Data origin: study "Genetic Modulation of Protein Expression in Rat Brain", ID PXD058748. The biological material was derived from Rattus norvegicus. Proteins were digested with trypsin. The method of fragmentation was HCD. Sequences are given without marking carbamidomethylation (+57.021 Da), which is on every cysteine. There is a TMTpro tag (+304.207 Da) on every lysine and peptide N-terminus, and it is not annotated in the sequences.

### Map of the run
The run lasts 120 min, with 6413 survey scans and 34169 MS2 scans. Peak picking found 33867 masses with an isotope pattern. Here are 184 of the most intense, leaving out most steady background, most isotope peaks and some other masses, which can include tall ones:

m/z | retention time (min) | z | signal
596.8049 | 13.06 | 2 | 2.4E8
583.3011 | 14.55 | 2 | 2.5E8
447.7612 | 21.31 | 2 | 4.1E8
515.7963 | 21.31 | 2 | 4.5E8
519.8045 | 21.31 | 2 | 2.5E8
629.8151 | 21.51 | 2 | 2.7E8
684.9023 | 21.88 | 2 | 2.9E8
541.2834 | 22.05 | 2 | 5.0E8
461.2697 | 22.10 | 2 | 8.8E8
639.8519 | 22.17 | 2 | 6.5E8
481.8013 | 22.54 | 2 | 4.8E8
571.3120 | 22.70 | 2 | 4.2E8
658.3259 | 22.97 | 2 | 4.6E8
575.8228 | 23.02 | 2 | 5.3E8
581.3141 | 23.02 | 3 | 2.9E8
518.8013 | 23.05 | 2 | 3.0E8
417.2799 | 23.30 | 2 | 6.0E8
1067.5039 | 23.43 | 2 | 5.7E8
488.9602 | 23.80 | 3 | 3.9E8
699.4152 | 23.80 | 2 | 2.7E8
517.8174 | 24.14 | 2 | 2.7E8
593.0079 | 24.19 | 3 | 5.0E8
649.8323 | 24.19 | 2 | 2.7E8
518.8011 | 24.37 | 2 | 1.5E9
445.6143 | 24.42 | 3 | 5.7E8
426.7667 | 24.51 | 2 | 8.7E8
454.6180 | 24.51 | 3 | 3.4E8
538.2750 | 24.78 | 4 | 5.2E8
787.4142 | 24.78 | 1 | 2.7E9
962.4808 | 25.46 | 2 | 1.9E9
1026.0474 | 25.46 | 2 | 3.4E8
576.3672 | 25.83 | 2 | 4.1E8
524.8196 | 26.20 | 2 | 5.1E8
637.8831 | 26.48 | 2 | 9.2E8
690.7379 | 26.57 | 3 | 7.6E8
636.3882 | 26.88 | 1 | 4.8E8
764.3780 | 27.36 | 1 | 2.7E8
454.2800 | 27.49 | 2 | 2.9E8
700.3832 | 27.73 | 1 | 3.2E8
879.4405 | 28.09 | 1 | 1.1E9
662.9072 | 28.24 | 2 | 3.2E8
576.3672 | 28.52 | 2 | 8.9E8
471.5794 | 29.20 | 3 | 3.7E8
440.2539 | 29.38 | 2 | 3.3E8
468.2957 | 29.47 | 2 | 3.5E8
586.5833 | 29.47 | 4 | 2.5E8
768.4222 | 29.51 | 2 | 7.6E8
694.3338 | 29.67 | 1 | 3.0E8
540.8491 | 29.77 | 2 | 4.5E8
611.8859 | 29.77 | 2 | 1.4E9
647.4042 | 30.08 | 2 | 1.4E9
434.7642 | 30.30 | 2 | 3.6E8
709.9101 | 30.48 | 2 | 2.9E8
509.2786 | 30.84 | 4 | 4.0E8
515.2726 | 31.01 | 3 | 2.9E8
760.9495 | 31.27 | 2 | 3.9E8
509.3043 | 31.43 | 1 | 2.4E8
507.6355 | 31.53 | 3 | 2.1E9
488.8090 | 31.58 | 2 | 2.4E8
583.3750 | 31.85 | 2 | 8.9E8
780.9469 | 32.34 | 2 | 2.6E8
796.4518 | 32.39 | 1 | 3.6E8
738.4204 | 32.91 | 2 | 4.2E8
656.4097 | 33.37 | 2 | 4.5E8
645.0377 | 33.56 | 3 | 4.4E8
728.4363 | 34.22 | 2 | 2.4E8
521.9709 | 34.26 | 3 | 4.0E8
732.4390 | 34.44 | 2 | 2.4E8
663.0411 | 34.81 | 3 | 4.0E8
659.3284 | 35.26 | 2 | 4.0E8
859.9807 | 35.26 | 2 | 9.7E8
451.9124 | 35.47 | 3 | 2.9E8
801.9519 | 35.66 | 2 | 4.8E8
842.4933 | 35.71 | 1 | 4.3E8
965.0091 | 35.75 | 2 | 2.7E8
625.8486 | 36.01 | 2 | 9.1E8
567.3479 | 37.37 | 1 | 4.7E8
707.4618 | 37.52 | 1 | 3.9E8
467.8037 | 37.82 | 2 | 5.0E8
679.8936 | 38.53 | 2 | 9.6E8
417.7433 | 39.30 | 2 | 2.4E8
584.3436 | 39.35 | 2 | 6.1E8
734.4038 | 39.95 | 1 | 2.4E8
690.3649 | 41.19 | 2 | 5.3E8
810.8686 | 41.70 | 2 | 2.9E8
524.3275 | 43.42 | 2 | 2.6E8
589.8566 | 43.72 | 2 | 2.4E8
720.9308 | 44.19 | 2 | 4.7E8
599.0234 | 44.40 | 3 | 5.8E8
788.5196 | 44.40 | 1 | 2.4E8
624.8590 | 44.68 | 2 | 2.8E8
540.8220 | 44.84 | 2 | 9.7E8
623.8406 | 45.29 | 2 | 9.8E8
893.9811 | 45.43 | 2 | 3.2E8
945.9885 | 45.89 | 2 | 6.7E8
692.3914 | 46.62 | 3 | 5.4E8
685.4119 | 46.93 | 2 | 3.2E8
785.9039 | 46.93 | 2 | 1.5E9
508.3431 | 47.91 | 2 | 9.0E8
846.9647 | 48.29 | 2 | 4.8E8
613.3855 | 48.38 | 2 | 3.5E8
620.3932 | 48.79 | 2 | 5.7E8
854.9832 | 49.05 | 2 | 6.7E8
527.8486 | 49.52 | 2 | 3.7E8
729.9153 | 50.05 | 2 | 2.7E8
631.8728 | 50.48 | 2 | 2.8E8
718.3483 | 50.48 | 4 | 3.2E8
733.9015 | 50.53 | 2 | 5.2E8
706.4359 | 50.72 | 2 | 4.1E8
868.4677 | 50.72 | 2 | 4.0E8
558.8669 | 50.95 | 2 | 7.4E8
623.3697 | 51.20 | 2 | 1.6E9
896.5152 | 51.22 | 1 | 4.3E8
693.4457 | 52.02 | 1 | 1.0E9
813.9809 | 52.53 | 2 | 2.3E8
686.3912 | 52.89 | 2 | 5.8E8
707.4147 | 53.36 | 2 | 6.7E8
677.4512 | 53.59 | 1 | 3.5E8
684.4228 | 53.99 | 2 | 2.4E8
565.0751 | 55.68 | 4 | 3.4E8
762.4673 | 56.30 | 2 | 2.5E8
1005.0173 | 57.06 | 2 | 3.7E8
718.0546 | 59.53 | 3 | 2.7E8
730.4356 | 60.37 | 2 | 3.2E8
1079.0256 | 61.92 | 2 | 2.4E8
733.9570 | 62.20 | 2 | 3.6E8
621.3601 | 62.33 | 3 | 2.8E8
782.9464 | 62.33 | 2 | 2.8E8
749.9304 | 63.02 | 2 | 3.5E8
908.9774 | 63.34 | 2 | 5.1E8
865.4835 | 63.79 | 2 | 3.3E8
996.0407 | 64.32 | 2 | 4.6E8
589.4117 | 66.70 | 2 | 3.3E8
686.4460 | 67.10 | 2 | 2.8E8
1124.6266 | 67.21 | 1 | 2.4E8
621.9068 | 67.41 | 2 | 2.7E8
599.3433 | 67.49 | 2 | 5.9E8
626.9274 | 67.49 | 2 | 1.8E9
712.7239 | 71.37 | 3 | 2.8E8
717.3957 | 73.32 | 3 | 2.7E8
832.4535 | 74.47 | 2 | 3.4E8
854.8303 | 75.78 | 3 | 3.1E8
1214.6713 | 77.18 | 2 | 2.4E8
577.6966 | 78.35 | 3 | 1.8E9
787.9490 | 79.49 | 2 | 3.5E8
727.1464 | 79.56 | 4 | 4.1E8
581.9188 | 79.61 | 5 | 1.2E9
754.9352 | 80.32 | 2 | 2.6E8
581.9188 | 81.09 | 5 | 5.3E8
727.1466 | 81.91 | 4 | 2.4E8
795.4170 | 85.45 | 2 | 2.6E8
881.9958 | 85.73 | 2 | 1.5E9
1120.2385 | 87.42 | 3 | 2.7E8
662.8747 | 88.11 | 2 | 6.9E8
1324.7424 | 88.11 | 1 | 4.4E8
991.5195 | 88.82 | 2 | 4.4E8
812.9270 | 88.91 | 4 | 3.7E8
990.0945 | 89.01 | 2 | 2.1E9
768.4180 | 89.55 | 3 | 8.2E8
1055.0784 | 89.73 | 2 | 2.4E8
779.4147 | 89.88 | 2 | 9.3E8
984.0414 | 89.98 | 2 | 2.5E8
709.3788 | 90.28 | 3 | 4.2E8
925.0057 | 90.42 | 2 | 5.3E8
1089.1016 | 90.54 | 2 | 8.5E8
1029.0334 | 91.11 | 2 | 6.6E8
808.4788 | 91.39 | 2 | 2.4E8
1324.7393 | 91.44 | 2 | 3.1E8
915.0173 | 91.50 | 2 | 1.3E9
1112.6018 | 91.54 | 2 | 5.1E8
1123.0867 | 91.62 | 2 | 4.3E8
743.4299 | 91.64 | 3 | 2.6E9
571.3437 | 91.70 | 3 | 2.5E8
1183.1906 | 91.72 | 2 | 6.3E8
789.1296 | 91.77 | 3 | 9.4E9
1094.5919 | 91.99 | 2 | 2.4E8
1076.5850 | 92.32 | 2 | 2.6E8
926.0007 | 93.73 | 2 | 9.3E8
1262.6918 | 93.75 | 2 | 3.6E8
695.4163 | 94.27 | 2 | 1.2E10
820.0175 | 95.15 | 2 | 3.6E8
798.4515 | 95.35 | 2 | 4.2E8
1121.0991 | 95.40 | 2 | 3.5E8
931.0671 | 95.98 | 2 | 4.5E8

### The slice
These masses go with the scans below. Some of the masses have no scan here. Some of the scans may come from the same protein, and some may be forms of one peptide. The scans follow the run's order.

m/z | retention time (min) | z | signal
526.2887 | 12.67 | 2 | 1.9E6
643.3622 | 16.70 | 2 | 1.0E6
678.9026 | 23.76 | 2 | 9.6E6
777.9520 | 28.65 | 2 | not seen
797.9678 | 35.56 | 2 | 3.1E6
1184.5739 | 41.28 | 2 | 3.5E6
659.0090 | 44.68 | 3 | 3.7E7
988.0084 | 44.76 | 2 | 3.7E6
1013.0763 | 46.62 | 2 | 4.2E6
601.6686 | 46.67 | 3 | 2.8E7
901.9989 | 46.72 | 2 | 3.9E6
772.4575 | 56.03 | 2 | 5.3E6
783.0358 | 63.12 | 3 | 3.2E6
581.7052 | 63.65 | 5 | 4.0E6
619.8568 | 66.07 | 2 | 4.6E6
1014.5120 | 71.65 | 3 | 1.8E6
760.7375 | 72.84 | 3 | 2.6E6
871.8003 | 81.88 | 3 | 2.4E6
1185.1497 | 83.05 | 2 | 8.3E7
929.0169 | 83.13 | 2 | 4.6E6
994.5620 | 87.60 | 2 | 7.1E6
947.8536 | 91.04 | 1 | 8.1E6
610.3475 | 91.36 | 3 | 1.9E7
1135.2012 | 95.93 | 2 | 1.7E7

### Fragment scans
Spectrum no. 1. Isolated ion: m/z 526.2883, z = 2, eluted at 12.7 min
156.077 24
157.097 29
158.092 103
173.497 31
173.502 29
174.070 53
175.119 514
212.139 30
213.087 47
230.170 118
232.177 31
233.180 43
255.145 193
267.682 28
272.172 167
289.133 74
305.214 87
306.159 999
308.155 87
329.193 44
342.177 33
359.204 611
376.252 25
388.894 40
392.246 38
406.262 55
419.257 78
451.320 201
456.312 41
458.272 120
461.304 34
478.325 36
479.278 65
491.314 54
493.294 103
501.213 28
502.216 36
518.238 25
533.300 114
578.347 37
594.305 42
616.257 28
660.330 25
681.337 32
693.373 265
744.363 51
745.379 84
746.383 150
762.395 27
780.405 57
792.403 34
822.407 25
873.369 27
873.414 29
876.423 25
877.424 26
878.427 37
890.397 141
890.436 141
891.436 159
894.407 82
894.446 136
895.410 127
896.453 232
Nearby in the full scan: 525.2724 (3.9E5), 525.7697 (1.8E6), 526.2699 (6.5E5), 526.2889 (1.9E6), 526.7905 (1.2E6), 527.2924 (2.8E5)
Best match: SSVDSPR
Estimated confidence: secure
Close rivals: none
Fragment annotation:
y1-NH3 158.09
y1 175.12
y2-NH3 255.15
y2 272.17
tag ion 305.21
y3-NH3 342.18
y3 359.20
b1 392.25
b2 479.28
b3 578.35
y6 660.33
b4 693.37
b5-H2O 762.40
b5 780.41

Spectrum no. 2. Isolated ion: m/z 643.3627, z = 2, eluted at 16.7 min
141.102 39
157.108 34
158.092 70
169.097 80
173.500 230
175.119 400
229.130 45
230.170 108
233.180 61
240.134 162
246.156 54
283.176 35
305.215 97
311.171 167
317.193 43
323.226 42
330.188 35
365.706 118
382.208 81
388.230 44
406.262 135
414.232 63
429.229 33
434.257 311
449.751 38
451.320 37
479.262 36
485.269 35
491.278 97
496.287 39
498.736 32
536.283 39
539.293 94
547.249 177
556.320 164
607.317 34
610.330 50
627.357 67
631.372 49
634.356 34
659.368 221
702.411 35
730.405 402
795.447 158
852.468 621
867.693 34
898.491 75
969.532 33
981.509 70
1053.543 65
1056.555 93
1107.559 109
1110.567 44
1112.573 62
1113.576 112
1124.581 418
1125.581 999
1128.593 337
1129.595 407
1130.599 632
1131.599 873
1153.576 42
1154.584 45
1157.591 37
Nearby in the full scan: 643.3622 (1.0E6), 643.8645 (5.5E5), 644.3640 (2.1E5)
Best match: EGPAAPAAAAR
Estimated confidence: secure
Close rivals: none
Fragment annotation:
y1-H2O 157.11
y1-NH3 158.09
y1 175.12
y2-NH3 229.13
internal-PAA 240.13
y2 246.16
tag ion 305.22
internal-AAPA 311.17
y3 317.19
internal-PAAAA 382.21
y4 388.23
a1 406.26
b1 434.26
internal-PAAPAA 479.26
b2 491.28
y6-NH3 539.29
y6 556.32
y7-NH3 610.33
y7 627.36
a4 631.37
p-H2O^2 634.36
b4 659.37
a5 702.41
b5 730.41
y9 795.45
y10 852.47
b7 898.49
b8 969.53

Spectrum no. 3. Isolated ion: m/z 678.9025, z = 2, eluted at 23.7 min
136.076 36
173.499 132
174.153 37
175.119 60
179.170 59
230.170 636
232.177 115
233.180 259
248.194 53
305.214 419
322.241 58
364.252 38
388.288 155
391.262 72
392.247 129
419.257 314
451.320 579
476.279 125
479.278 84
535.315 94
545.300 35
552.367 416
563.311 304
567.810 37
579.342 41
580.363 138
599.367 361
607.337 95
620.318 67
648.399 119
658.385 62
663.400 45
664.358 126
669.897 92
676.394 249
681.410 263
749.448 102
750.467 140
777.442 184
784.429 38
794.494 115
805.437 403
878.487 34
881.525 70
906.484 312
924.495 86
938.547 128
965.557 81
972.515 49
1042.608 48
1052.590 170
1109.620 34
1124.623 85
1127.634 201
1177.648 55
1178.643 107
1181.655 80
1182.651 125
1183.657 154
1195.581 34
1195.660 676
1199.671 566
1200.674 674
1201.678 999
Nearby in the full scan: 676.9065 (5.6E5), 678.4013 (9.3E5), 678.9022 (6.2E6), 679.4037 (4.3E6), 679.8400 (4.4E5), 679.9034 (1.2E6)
Best match: SSQGLEK
Estimated confidence: secure
Close rivals: none
Fragment annotation:
tag ion 305.21
a1 364.25
b1 392.25
y1 451.32
b2 479.28
a3 579.34
y2 580.36
b3 607.34
b4 664.36
p-H2O^2 669.90
a5 749.45
y4 750.47
b5 777.44
a6 878.49
b6 906.48
y6 965.56

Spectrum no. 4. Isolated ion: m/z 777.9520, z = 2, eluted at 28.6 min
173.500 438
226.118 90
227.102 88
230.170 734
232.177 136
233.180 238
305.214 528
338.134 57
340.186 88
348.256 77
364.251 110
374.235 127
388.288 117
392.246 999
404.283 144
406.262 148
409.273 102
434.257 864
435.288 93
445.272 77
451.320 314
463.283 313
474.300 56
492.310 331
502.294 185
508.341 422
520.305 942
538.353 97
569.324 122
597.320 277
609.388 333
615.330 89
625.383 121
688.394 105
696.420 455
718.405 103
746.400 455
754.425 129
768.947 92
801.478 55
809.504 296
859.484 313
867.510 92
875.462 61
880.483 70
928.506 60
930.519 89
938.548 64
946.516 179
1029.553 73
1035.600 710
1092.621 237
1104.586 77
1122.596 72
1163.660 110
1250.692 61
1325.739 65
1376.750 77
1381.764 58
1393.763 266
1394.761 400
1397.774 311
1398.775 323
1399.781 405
Best match: SQPELSTGK
Estimated confidence: secure
Close rivals: none
Fragment annotation:
internal-QP 226.12
internal-PE 227.10
tag ion 305.21
internal-PEL 340.19
a1 364.25
b1 392.25
y1 451.32
a2 492.31
b2-H2O 502.29
y2 508.34
b2 520.31
y3 609.39
y4 696.42
a4 718.41
b4 746.40
p-H2O^2 768.95
y5 809.50
b5 859.48
b6-H2O 928.51
y6 938.55
b6 946.52
b7-H2O 1029.55
y7 1035.60
b8 1104.59
y8 1163.66

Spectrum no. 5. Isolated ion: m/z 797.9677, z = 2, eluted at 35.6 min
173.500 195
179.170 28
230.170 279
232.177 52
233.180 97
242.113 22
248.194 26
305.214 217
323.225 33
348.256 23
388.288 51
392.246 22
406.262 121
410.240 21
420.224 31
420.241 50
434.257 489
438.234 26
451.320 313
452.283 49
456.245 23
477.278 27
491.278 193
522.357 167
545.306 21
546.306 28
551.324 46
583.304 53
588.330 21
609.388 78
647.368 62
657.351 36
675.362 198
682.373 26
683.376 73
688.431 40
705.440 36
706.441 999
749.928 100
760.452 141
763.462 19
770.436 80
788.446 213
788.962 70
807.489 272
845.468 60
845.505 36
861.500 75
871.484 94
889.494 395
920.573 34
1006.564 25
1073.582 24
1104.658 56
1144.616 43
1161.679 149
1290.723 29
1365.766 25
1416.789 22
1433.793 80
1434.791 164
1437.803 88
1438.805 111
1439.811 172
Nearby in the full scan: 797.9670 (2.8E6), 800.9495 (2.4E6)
Best match: EGPSLTPSAK
Estimated confidence: secure
Close rivals: none
Fragment annotation:
internal-GPS 242.11
tag ion 305.21
a1 406.26
b1 434.26
y1 451.32
b2 491.28
y2 522.36
internal-PSLTPS 583.30
b3 588.33
y3 609.39
a4 647.37
b4-H2O 657.35
b4 675.36
y4-H2O 688.43
y4 706.44
a5 760.45
b5-H2O 770.44
b5 788.45
p-H2O^2 788.96
y5 807.49
a6 861.50
b6-H2O 871.48
b6 889.49
y6 920.57
b8 1073.58
y8 1104.66
b9 1144.62
y9 1161.68

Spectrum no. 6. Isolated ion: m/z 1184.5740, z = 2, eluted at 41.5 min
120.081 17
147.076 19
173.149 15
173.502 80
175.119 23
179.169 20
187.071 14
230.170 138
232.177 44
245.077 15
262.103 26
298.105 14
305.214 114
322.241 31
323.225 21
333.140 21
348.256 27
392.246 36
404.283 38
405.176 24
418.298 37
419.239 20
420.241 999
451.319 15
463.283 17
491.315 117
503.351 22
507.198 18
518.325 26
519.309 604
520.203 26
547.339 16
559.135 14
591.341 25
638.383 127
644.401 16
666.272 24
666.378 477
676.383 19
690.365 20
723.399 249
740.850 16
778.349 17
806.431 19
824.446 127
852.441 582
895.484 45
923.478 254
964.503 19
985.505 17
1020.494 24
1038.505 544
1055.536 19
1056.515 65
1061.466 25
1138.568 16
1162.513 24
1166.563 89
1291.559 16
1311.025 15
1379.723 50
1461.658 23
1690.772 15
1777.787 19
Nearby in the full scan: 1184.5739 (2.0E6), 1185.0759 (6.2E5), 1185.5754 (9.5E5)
Best match: SAQSQTGLETGPESALCGDR
Estimated confidence: probable
Close rivals: none
Fragment annotation:
y1 175.12
tag ion 305.21
b1 392.25
b2 463.28
y4 507.20
b3 591.34
y7 778.35
b5 806.43
b7 964.50
y10 1061.47
y11 1162.51
y12 1291.56
y14 1461.66
y16 1690.77
y17 1777.79

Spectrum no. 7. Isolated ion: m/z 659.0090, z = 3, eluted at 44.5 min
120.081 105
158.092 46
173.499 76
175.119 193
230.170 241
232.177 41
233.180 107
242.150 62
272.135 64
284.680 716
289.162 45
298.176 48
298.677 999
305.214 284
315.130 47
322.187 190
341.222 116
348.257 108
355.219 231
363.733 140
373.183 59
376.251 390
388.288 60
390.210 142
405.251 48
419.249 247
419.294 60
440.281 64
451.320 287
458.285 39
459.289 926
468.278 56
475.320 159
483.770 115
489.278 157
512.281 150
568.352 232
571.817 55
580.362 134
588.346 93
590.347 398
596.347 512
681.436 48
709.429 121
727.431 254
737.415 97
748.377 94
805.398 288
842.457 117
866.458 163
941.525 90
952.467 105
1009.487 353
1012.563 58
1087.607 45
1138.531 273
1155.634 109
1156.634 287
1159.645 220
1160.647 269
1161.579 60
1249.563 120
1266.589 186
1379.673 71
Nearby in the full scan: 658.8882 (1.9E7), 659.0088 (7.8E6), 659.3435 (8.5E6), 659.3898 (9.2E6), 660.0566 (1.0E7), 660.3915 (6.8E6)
Best match: PGHLQEGFGCVVTNR
Estimated confidence: secure
Close rivals: none
Fragment annotation:
immonium F 120.08
y1-NH3 158.09
y1 175.12
internal-LQ 242.15
y2-NH3 272.14
y2 289.16
b3^2 298.68
tag ion 305.21
internal-QEG 315.13
b4^2 355.22
y3-NH3 373.18
y3 390.21
b5^2 419.25
b2 459.29
b6^2 483.77
y4 489.28
b7^2 512.28
a3 568.35
y5 588.35
b3 596.35
a4 681.44
b4 709.43
y6 748.38
y7 805.40
y8 952.47
y9 1009.49
y10 1138.53
y11-NH3 1249.56
y11 1266.59
y12 1379.67

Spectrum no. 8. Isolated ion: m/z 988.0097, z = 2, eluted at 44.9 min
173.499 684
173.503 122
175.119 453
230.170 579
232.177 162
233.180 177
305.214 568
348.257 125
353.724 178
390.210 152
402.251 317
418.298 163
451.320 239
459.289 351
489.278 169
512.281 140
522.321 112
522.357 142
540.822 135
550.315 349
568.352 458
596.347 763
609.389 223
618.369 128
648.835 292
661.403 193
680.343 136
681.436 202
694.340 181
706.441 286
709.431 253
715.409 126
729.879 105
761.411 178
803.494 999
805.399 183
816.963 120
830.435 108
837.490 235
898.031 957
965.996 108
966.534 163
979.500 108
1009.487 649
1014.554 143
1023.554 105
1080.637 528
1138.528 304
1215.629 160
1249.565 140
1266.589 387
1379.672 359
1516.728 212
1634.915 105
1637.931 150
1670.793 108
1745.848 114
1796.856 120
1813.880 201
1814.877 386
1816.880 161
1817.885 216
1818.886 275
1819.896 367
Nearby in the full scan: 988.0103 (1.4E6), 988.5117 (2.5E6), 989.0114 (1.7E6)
The same neutral mass as scan 7, in a different charge state and at about the same time. Shared peaks include that scan's y1, y3, y4, y7, y9, y10, y11 and y12.
Best match: PGHLQEGFGCVVTNR
Estimated confidence: secure
Close rivals: none
Fragment annotation:
y1 175.12
tag ion 305.21
y3 390.21
b2 459.29
y4 489.28
b7^2 512.28
a3 568.35
b3 596.35
a4 681.44
b10^2 694.34
b4 709.43
y7 805.40
b5 837.49
b6 966.53
p-NH3^2 979.50
y9 1009.49
b7 1023.55
y10 1138.53
y11-NH3 1249.57
y11 1266.59
y12 1379.67
y13 1516.73

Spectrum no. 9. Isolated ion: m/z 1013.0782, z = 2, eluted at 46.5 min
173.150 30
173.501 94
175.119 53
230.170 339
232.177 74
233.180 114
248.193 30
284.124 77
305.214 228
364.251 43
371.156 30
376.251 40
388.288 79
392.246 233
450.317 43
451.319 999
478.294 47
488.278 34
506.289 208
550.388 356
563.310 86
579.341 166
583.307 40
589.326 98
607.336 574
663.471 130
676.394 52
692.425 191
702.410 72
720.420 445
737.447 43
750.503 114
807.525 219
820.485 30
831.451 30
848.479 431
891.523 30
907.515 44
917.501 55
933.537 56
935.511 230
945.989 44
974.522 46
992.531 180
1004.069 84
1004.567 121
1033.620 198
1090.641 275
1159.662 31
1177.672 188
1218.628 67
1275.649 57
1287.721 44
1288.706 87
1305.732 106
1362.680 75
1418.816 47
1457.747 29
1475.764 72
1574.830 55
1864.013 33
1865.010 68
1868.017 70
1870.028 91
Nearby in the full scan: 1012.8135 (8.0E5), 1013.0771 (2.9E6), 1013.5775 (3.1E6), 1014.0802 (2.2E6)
Best match: SNTIQSGPEGSLVK
Estimated confidence: secure
Close rivals: none
Fragment annotation:
internal-GPE 284.12
tag ion 305.21
a1 364.25
internal-SGPE 371.16
b1 392.25
y1 451.32
a2 478.29
b2-H2O 488.28
b2 506.29
y2 550.39
a3 579.34
internal-PEGSLV 583.31
b3-H2O 589.33
b3 607.34
y3 663.47
a4 692.43
b4-H2O 702.41
b4 720.42
y4 750.50
y5 807.53
a5 820.49
b5-NH3 831.45
b5 848.48
a6 907.52
b6-H2O 917.50
b6 935.51
b7-H2O 974.52
b7 992.53
p-H2O^2 1004.07
p-NH3^2 1004.57
y7 1033.62
y8 1090.64
y9-H2O 1159.66
y9 1177.67
b9 1218.63
b10 1275.65
y10-H2O 1287.72
y10-NH3 1288.71
y10 1305.73
b11 1362.68
y11 1418.82
b12-H2O 1457.75
b12 1475.76
b13 1574.83

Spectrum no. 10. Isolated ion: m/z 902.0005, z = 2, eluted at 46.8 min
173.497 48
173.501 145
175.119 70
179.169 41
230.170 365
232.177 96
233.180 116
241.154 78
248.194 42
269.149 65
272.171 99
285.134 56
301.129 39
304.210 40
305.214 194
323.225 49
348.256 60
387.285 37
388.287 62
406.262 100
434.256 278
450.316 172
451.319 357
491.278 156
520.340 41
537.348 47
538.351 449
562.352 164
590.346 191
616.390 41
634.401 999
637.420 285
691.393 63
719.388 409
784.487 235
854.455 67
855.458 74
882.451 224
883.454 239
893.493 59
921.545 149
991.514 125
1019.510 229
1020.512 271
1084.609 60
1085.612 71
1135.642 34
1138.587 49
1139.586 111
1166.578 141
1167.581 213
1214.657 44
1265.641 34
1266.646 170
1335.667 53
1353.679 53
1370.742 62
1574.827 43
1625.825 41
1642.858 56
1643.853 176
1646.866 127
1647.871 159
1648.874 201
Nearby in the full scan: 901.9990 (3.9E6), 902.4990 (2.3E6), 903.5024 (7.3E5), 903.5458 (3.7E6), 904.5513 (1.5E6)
Best match: EGVEYHFVSK
Estimated confidence: secure
Close rivals: none
Fragment annotation:
tag ion 305.21
a1 406.26
b1 434.26
y1 451.32
b2 491.28
y2-H2O 520.34
y2 538.35
a3 562.35
b3 590.35
y3 637.42
a4 691.39
b4 719.39
y4 784.49
a5 854.46
b5 882.45
b5 13C 883.45
p-NH3^2 893.49
y5 921.55
a6 991.51
b6 1019.51
b6 13C 1020.51
y6 1084.61
y6 13C 1085.61
a7 1138.59
b7 1166.58
b8 1265.64

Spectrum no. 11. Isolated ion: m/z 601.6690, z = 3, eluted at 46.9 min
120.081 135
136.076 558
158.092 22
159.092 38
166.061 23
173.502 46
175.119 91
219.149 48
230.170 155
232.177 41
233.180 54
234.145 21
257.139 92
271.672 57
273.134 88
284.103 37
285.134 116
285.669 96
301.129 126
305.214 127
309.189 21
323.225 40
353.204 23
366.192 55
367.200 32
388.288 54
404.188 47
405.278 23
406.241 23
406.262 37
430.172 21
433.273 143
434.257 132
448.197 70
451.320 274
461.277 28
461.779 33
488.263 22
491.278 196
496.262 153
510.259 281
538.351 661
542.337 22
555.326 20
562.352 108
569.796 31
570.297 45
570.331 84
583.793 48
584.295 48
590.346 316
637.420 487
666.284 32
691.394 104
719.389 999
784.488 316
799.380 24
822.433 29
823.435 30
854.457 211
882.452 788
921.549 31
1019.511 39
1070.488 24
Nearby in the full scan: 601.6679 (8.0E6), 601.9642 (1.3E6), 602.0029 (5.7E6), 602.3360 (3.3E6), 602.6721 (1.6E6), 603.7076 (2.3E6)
The same neutral mass as scan 10, in a different charge state and at about the same time. Shared peaks include that scan's b4, b5, b6, y1, y2, y3, y4 and y5.
Best match: EGVEYHFVSK
Estimated confidence: secure
Close rivals: none
Fragment annotation:
immonium F 120.08
immonium Y 136.08
internal-HF-CO 257.14
internal-YH-CO 273.13
internal-HF 285.13
internal-YH 301.13
tag ion 305.21
a1 406.26
internal-EYH 430.17
b1 434.26
internal-YHF 448.20
y1 451.32
y5^2 461.28
b2 491.28
b6^2 510.26
y2 538.35
a3 562.35
b7^2 583.79
b7^2 13C 584.30
b3 590.35
y3 637.42
a4 691.39
b4 719.39
y4 784.49
a5 854.46
b5 882.45
y5 921.55
b6 1019.51

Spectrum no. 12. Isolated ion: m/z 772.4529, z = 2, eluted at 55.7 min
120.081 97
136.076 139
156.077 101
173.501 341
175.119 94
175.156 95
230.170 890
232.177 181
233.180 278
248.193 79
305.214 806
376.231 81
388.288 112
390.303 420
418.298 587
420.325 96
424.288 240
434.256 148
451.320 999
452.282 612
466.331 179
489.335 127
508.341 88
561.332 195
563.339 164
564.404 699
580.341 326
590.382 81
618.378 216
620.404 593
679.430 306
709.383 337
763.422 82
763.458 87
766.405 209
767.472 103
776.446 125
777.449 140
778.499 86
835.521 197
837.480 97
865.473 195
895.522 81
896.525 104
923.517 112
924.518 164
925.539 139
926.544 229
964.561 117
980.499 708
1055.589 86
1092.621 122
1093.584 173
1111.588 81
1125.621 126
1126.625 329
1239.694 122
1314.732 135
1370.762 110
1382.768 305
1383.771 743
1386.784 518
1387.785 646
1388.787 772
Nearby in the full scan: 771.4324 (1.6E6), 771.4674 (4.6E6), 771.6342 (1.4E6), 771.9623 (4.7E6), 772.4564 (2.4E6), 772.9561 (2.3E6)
Best match: FQEGVDIK
Estimated confidence: secure
Close rivals: none
Fragment annotation:
immonium F 120.08
tag ion 305.21
a1 424.29
y1 451.32
b1 452.28
y2 564.40
b2 580.34
y3 679.43
b3 709.38
b4 766.41
y4 778.50
y5 835.52
a5 837.48
b5 865.47
y6 964.56
b6 980.50
y7 1092.62
b7 1093.58

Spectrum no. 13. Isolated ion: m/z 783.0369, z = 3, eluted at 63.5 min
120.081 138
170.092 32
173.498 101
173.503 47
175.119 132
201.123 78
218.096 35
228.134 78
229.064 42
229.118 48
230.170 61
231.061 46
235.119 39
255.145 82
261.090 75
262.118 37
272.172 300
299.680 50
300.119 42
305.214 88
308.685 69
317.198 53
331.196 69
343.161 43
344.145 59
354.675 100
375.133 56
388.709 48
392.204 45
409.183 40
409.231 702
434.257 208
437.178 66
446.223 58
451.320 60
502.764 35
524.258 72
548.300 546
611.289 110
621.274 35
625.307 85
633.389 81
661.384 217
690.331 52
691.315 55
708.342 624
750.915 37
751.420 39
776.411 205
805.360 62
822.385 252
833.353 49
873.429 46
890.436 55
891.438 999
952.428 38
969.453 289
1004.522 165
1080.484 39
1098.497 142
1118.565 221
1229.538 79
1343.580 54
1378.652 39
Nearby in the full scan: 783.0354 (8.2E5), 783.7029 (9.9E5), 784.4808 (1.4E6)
Best match: ENIDDLNMEFNPSDHPR
Estimated confidence: secure
Close rivals: none
Fragment annotation:
immonium F 120.08
y1 175.12
internal-ID-CO 201.12
internal-NI 228.13
internal-ID 229.12
internal-DD 231.06
internal-HP 235.12
y2-NH3 255.15
internal-ME 261.09
internal-FN 262.12
y2 272.17
internal-PSD 300.12
tag ion 305.21
internal-NID 343.16
internal-IDD 344.15
y6^2 354.68
internal-NME 375.13
y3-NH3 392.20
y3 409.23
b1 434.26
internal-PSDH 437.18
y4 524.26
b2 548.30
y5 611.29
a3 633.39
b3 661.38
y6-H2O 690.33
y6-NH3 691.32
y6 708.34
b4 776.41
y7-NH3 805.36
y7 822.39
b5-H2O 873.43
b5 891.44
y8-NH3 952.43
y8 969.45
b6 1004.52
y9-H2O 1080.48
y9 1098.50
b7 1118.57
y10 1229.54
y11 1343.58
b9 1378.65

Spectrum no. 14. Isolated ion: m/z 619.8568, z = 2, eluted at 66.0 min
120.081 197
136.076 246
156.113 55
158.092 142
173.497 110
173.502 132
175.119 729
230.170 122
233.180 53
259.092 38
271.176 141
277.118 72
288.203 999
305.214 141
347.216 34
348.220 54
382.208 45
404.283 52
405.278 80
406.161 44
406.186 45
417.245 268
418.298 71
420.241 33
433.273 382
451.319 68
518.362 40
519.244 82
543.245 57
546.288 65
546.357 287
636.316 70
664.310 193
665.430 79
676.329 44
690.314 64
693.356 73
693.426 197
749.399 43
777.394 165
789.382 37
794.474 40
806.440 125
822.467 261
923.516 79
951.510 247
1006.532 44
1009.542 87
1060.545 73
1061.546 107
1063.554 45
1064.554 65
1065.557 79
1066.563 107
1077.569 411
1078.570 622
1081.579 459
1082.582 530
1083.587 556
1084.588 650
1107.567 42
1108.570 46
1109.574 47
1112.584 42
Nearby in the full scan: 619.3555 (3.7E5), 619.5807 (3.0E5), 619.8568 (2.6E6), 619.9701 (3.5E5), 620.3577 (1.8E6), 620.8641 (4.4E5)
Best match: QLFEELR
Estimated confidence: secure
Close rivals: none
Fragment annotation:
immonium F 120.08
y1-NH3 158.09
y1 175.12
internal-EE 259.09
y2-NH3 271.18
internal-FE 277.12
y2 288.20
tag ion 305.21
a1 405.28
internal-FEE 406.16
y3 417.25
b1 433.27
a2 518.36
internal-LFEE 519.24
y4 546.29
b2 546.36
a3 665.43
y5-NH3 676.33
y5 693.36
b3 693.43
a4 794.47
y6 806.44
b4 822.47
a5 923.52
b5 951.51

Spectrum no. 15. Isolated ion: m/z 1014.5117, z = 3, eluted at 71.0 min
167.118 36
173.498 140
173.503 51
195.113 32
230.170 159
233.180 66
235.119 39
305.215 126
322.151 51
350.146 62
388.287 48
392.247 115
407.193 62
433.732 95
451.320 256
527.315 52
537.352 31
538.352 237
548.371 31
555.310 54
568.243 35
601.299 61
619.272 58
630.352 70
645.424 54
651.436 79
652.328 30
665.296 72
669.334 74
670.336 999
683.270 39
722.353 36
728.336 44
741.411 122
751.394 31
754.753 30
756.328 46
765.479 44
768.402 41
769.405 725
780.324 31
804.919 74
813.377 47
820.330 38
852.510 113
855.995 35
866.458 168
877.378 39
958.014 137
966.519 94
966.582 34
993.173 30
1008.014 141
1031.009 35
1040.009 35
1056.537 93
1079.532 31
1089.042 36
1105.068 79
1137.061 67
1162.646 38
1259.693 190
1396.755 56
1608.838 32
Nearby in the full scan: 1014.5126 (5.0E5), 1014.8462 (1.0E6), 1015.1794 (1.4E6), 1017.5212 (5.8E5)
Best match: SYDVPPPPM[Oxidation]EPDHPFYSNISK
Estimated confidence: secure
Close rivals: none
Fragment annotation:
internal-PP-CO 167.12
internal-PP 195.11
internal-HP 235.12
tag ion 305.22
internal-PDH 350.15
b1 392.25
y1 451.32
a2 527.32
y2 538.35
b2 555.31
internal-PPPM[Oxidation]E 568.24
y8^2 630.35
y3 651.44
b3-H2O 652.33
internal-PPPPM[Oxidation]E 665.30
b3 670.34
internal-PPM[Oxidation]EPD 683.27
internal-PFYSNI 722.35
a4 741.41
b4-H2O 751.39
y4 765.48
b4 769.41
y11^2 804.92
y5 852.51
b5 866.46
p-CH4SO^3 993.17
y15-CH4SO^2 1008.01
y15-H2O^2 1031.01
y15^2 1040.01
y16-H2O^2 1079.53
y17-CH4SO^2 1105.07
y17^2 1137.06
y7 1162.65
y8 1259.69
y9 1396.76
y11 1608.84

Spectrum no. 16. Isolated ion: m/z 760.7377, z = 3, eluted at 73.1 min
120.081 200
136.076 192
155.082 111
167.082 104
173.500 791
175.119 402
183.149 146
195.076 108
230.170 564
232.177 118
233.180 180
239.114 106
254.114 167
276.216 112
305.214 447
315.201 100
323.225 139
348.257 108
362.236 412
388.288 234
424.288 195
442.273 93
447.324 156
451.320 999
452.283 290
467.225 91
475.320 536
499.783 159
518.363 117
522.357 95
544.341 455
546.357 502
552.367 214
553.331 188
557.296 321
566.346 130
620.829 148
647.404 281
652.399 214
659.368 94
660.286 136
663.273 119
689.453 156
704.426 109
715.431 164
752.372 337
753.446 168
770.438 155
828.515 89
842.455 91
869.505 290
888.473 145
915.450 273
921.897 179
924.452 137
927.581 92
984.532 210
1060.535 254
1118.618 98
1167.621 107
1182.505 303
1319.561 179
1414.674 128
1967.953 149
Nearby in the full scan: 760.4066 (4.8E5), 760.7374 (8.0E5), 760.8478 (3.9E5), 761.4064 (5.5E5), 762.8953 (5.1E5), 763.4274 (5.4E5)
Best match: FTVTIGEDDREFDK
Estimated confidence: secure
Close rivals: none
Fragment annotation:
immonium F 120.08
tag ion 305.21
a1 424.29
y1 451.32
b1 452.28
y5^2 499.78
b2 553.33
y6^2 557.30
y2 566.35
b3 652.40
b4 753.45
y4 842.46
b13^2 915.45
b8 1167.62
y9 1414.67

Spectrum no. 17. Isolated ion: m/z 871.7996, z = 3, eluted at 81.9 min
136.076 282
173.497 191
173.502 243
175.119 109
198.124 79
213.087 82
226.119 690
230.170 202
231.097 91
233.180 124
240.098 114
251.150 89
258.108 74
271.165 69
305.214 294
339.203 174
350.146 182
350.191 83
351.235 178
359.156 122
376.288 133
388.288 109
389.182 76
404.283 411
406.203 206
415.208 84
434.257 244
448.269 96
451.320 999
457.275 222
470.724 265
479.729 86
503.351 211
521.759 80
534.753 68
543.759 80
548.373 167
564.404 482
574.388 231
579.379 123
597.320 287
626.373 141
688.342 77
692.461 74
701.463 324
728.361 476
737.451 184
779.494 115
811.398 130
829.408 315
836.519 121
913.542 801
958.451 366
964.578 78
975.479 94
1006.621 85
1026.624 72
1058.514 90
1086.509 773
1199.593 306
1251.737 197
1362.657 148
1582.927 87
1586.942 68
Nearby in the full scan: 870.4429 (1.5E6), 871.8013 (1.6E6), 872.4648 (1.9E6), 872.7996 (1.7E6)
Best match: EYMTEQIYPQIPDHLK
Estimated confidence: secure
Close rivals: none
Fragment annotation:
immonium Y 136.08
internal-PQ-CO 198.12
internal-PD 213.09
internal-PQ 226.12
internal-TE 231.10
internal-EQ-H2O 240.10
internal-HL 251.15
internal-EQ 258.11
tag ion 305.21
internal-PQI 339.20
internal-PDH 350.15
y3^2 351.24
internal-TEQ 359.16
internal-YPQ 389.18
b1 434.26
y5-H2O^2 448.27
y1 451.32
y5^2 457.28
y2 564.40
b2 597.32
y8^2 626.37
internal-PQIPDH 688.34
y3 701.46
b3 728.36
b4-H2O 811.40
b4 829.41
y5 913.54
b5 958.45
y6 1026.62
a6 1058.51
b6 1086.51
b7 1199.59
y8 1251.74
b8 1362.66

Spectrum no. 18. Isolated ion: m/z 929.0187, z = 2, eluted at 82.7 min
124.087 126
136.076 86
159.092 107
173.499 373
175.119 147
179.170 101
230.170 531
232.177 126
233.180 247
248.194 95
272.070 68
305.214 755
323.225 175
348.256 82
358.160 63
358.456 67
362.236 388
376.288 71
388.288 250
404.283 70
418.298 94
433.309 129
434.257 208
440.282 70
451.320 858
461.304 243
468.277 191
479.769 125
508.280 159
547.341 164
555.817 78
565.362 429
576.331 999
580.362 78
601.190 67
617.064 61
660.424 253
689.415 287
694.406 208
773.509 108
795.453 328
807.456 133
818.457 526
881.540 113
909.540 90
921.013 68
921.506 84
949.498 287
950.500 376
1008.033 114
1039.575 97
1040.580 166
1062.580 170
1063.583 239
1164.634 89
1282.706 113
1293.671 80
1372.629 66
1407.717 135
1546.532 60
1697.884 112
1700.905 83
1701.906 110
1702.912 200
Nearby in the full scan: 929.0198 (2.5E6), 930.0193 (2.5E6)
Best match: GVDLEMLTENK
Estimated confidence: secure
Close rivals: none
Fragment annotation:
tag ion 305.21
internal-DLE 358.16
b1 362.24
a2 433.31
y1 451.32
b2 461.30
y2 565.36
b3 576.33
b4 689.42
y3 694.41
y4 795.45
b5 818.46
a6 921.51
b6 949.50
y6 1039.58
b7 1062.58

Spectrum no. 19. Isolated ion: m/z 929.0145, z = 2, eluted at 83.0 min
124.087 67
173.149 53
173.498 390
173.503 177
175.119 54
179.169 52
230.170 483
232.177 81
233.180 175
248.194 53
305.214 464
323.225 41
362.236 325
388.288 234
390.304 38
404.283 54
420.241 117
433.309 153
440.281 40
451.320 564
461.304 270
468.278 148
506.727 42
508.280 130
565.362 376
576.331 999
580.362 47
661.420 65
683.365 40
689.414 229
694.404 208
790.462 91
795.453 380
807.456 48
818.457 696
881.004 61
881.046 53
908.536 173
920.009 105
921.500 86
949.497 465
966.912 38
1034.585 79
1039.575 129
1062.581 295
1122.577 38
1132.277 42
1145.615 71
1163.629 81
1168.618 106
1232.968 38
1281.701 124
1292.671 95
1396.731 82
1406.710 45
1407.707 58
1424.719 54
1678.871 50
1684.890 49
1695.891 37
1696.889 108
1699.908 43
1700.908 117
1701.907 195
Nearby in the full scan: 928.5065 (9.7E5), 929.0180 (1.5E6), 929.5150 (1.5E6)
The same precursor as scan 18 and at about the same time. The peaks in common include scan 18's b5, b6, b7, y1, y2, y3, y4 and y6.
Best match: GVDLEMLTENK
Estimated confidence: secure
Close rivals: none
Fragment annotation:
tag ion 305.21
b1 362.24
a2 433.31
y1 451.32
b2 461.30
y2 565.36
b3 576.33
a4 661.42
b4 689.41
y3 694.40
a5 790.46
y4 795.45
b5 818.46
y5 908.54
p-H2O^2 920.01
a6 921.50
b6 949.50
a7 1034.59
y6 1039.58
b7 1062.58
b8-H2O 1145.62
b8 1163.63
y7 1168.62
y8 1281.70
b9 1292.67
y9 1396.73
b10 1406.71
b10 13C 1407.71

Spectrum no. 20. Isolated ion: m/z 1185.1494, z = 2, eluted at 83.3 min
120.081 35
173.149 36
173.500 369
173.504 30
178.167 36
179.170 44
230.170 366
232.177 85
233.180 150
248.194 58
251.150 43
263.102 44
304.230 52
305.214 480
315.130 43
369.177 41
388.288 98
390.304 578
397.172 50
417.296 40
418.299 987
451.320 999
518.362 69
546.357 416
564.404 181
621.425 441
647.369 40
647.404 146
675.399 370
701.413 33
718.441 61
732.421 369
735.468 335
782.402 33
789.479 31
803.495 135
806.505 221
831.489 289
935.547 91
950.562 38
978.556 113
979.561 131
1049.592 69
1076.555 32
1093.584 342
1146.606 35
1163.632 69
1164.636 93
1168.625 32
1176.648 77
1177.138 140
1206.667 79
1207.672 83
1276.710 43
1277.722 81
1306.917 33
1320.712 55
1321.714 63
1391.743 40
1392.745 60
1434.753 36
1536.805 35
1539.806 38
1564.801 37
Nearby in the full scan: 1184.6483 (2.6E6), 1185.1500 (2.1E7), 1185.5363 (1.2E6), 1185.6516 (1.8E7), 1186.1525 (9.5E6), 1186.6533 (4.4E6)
Best match: IQEGVFDINNEANGIK
Estimated confidence: secure
Close rivals: none
Fragment annotation:
immonium F 120.08
internal-FD 263.10
tag ion 305.21
internal-QEG 315.13
a1 390.30
b1 418.30
y1 451.32
a2 518.36
b2 546.36
y2 564.40
y3 621.43
a3 647.40
b3 675.40
y4-NH3 718.44
b4 732.42
y4 735.47
y5-NH3 789.48
a5 803.50
y5 806.51
b5 831.49
y6 935.55
a6 950.56
b6 978.56
b6 13C 979.56
y7 1049.59
b7-NH3 1076.56
b7 1093.58
y8-NH3 1146.61
y8 1163.63
y8 13C 1164.64
p-NH3^2 1176.65
b8 1206.67
b8 13C 1207.67
y9 1276.71
b9 1320.71
b9 13C 1321.71
y10 1391.74
y10 13C 1392.75
b10 1434.75

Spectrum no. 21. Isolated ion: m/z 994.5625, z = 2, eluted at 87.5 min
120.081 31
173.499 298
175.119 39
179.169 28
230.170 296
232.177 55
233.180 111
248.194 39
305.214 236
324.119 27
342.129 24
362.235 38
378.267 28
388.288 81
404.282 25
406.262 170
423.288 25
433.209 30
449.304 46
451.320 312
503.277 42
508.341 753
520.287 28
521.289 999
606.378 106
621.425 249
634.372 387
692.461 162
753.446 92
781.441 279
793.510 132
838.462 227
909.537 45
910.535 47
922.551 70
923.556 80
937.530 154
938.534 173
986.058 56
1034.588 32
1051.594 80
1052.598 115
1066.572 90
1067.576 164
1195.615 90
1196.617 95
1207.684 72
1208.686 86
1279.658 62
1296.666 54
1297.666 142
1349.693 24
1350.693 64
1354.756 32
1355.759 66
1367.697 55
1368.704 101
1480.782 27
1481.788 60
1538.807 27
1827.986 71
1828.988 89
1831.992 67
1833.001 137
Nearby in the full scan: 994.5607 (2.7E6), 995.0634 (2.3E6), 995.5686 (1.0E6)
Best match: TDIFGVEETAIGK
Estimated confidence: secure
Close rivals: none
Fragment annotation:
immonium F 120.08
tag ion 305.21
a1 378.27
b1 406.26
internal-DIFG 433.21
y1 451.32
b2-H2O 503.28
y2 508.34
b2 521.29
a3 606.38
y3 621.43
b3 634.37
y4 692.46
a4 753.45
b4 781.44
y5 793.51
b5 838.46
a6 909.54
a6 13C 910.54
y6 922.55
y6 13C 923.56
b6 937.53
b6 13C 938.53
p-NH3^2 986.06
y7 1051.59
b7 1066.57
b8 1195.62
b8 13C 1196.62
y9 1207.68
y9 13C 1208.69
b9 1296.67
b10-H2O 1349.69
y10 1354.76
b10 1367.70
b11 1480.78

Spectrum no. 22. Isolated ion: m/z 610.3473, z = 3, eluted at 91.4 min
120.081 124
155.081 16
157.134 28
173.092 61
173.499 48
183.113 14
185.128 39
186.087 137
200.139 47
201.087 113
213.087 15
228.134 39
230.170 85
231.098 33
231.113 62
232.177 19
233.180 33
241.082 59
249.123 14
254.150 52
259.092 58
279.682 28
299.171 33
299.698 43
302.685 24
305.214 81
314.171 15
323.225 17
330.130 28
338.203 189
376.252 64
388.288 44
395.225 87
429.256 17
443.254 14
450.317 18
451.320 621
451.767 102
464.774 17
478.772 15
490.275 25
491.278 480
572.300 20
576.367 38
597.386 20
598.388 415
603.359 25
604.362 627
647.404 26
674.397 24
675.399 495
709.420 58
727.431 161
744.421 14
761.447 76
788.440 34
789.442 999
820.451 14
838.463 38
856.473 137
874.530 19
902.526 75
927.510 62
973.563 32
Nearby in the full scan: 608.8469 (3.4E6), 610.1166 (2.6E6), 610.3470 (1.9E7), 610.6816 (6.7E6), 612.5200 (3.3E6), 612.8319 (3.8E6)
Best match: ADIANLAEEFK
Estimated confidence: secure
Close rivals: none
Fragment annotation:
immonium F 120.08
internal-IA-CO 157.13
internal-AE-CO 173.09
internal-IA 185.13
internal-AN 186.09
internal-NL-CO 200.14
internal-AE 201.09
internal-NL 228.13
internal-EE-CO 231.10
internal-EE-H2O 241.08
internal-EE 259.09
internal-IAN 299.17
y2^2 299.70
tag ion 305.21
internal-LAE 314.17
internal-AEE 330.13
b1 376.25
y1 451.32
b2 491.28
a3 576.37
y2 598.39
b3 604.36
a4 647.40
b4 675.40
y3-H2O 709.42
y3 727.43
a5 761.45
b5 789.44
y4-H2O 838.46
y4 856.47
a6 874.53
b6 902.53
y5 927.51
b7 973.56

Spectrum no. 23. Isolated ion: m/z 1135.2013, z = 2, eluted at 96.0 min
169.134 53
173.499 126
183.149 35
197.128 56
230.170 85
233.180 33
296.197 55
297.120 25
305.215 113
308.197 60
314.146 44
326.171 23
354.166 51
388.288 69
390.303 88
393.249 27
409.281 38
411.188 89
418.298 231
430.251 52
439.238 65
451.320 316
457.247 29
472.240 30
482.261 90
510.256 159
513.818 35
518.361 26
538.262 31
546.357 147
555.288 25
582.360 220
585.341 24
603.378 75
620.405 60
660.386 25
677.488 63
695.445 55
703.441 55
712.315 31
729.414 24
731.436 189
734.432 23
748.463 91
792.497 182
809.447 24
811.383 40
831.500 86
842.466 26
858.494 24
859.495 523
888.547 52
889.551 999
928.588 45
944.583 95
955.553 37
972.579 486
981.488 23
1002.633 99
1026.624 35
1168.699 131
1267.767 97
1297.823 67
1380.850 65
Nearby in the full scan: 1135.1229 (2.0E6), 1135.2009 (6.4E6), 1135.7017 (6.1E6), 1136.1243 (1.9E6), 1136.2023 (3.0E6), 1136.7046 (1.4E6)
Best match: LQGQQLPVVLPPIMK
Estimated confidence: secure
Close rivals: none
Fragment annotation:
internal-PV-CO 169.13
internal-PV 197.13
internal-PVV 296.20
tag ion 305.22
internal-LPP 308.20
internal-QGQ 314.15
a1 390.30
internal-LPVV 409.28
b1 418.30
internal-PPIM 439.24
y1 451.32
a2 518.36
b2 546.36
y2 582.36
b3 603.38
y3 695.45
a4 703.44
b4 731.44
y4 792.50
a5 831.50
b5-NH3 842.47
b5 859.50
y5 889.55
a6 944.58
b6-NH3 955.55
b6 972.58
y6 1002.63
b8 1168.70
b9 1267.77
y9 1297.82
b10 1380.85

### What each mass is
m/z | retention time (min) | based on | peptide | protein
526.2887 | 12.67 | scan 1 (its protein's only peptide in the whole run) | SSVDSPR | Sorbs3 (rests on one peptide)
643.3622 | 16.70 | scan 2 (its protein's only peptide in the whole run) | EGPAAPAAAAR | Eid2 (rests on one peptide)
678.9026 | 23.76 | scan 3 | SSQGLEK | Ogdhl
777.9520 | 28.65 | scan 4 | SQPELSTGK | Pex5l
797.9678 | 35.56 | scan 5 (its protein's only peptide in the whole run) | EGPSLTPSAK | C10h17orf100 (rests on one peptide)
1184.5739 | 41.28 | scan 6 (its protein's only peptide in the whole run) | SAQSQTGLETGPESALCGDR | Cnst (rests on one peptide)
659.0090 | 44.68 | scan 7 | PGHLQEGFGCVVTNR | Serbp1
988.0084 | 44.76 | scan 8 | PGHLQEGFGCVVTNR | Serbp1
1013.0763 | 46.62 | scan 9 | SNTIQSGPEGSLVK | Lrrc8c
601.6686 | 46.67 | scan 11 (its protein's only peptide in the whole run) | EGVEYHFVSK | Mpp3 (rests on one peptide)
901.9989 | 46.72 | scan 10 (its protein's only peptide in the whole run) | EGVEYHFVSK | Mpp3 (rests on one peptide)
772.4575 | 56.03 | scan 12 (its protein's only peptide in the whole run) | FQEGVDIK | Jph1 (rests on one peptide)
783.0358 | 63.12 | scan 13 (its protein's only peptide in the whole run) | ENIDDLNMEFNPSDHPR | Ccny (rests on one peptide)
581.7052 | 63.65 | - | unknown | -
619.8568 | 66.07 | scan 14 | QLFEELR | a variant or close relative of Pkm
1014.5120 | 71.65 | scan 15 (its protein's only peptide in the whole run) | SYDVPPPPM[Oxidation]EPDHPFYSNISK | Pgam1 (rests on one peptide)
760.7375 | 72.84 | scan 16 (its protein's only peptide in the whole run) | FTVTIGEDDREFDK | Zc3h18 (rests on one peptide)
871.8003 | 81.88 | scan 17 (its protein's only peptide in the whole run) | EYMTEQIYPQIPDHLK | Sqle (rests on one peptide)
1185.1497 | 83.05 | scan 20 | IQEGVFDINNEANGIK | Rab2a
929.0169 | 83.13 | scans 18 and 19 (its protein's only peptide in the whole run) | GVDLEMLTENK | Sash1 (rests on one peptide)
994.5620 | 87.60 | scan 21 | TDIFGVEETAIGK | Sf3a1
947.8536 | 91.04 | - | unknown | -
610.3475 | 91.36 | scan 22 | ADIANLAEEFK | Aco2
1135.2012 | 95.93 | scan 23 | LQGQQLPVVLPPIMK | Itsn2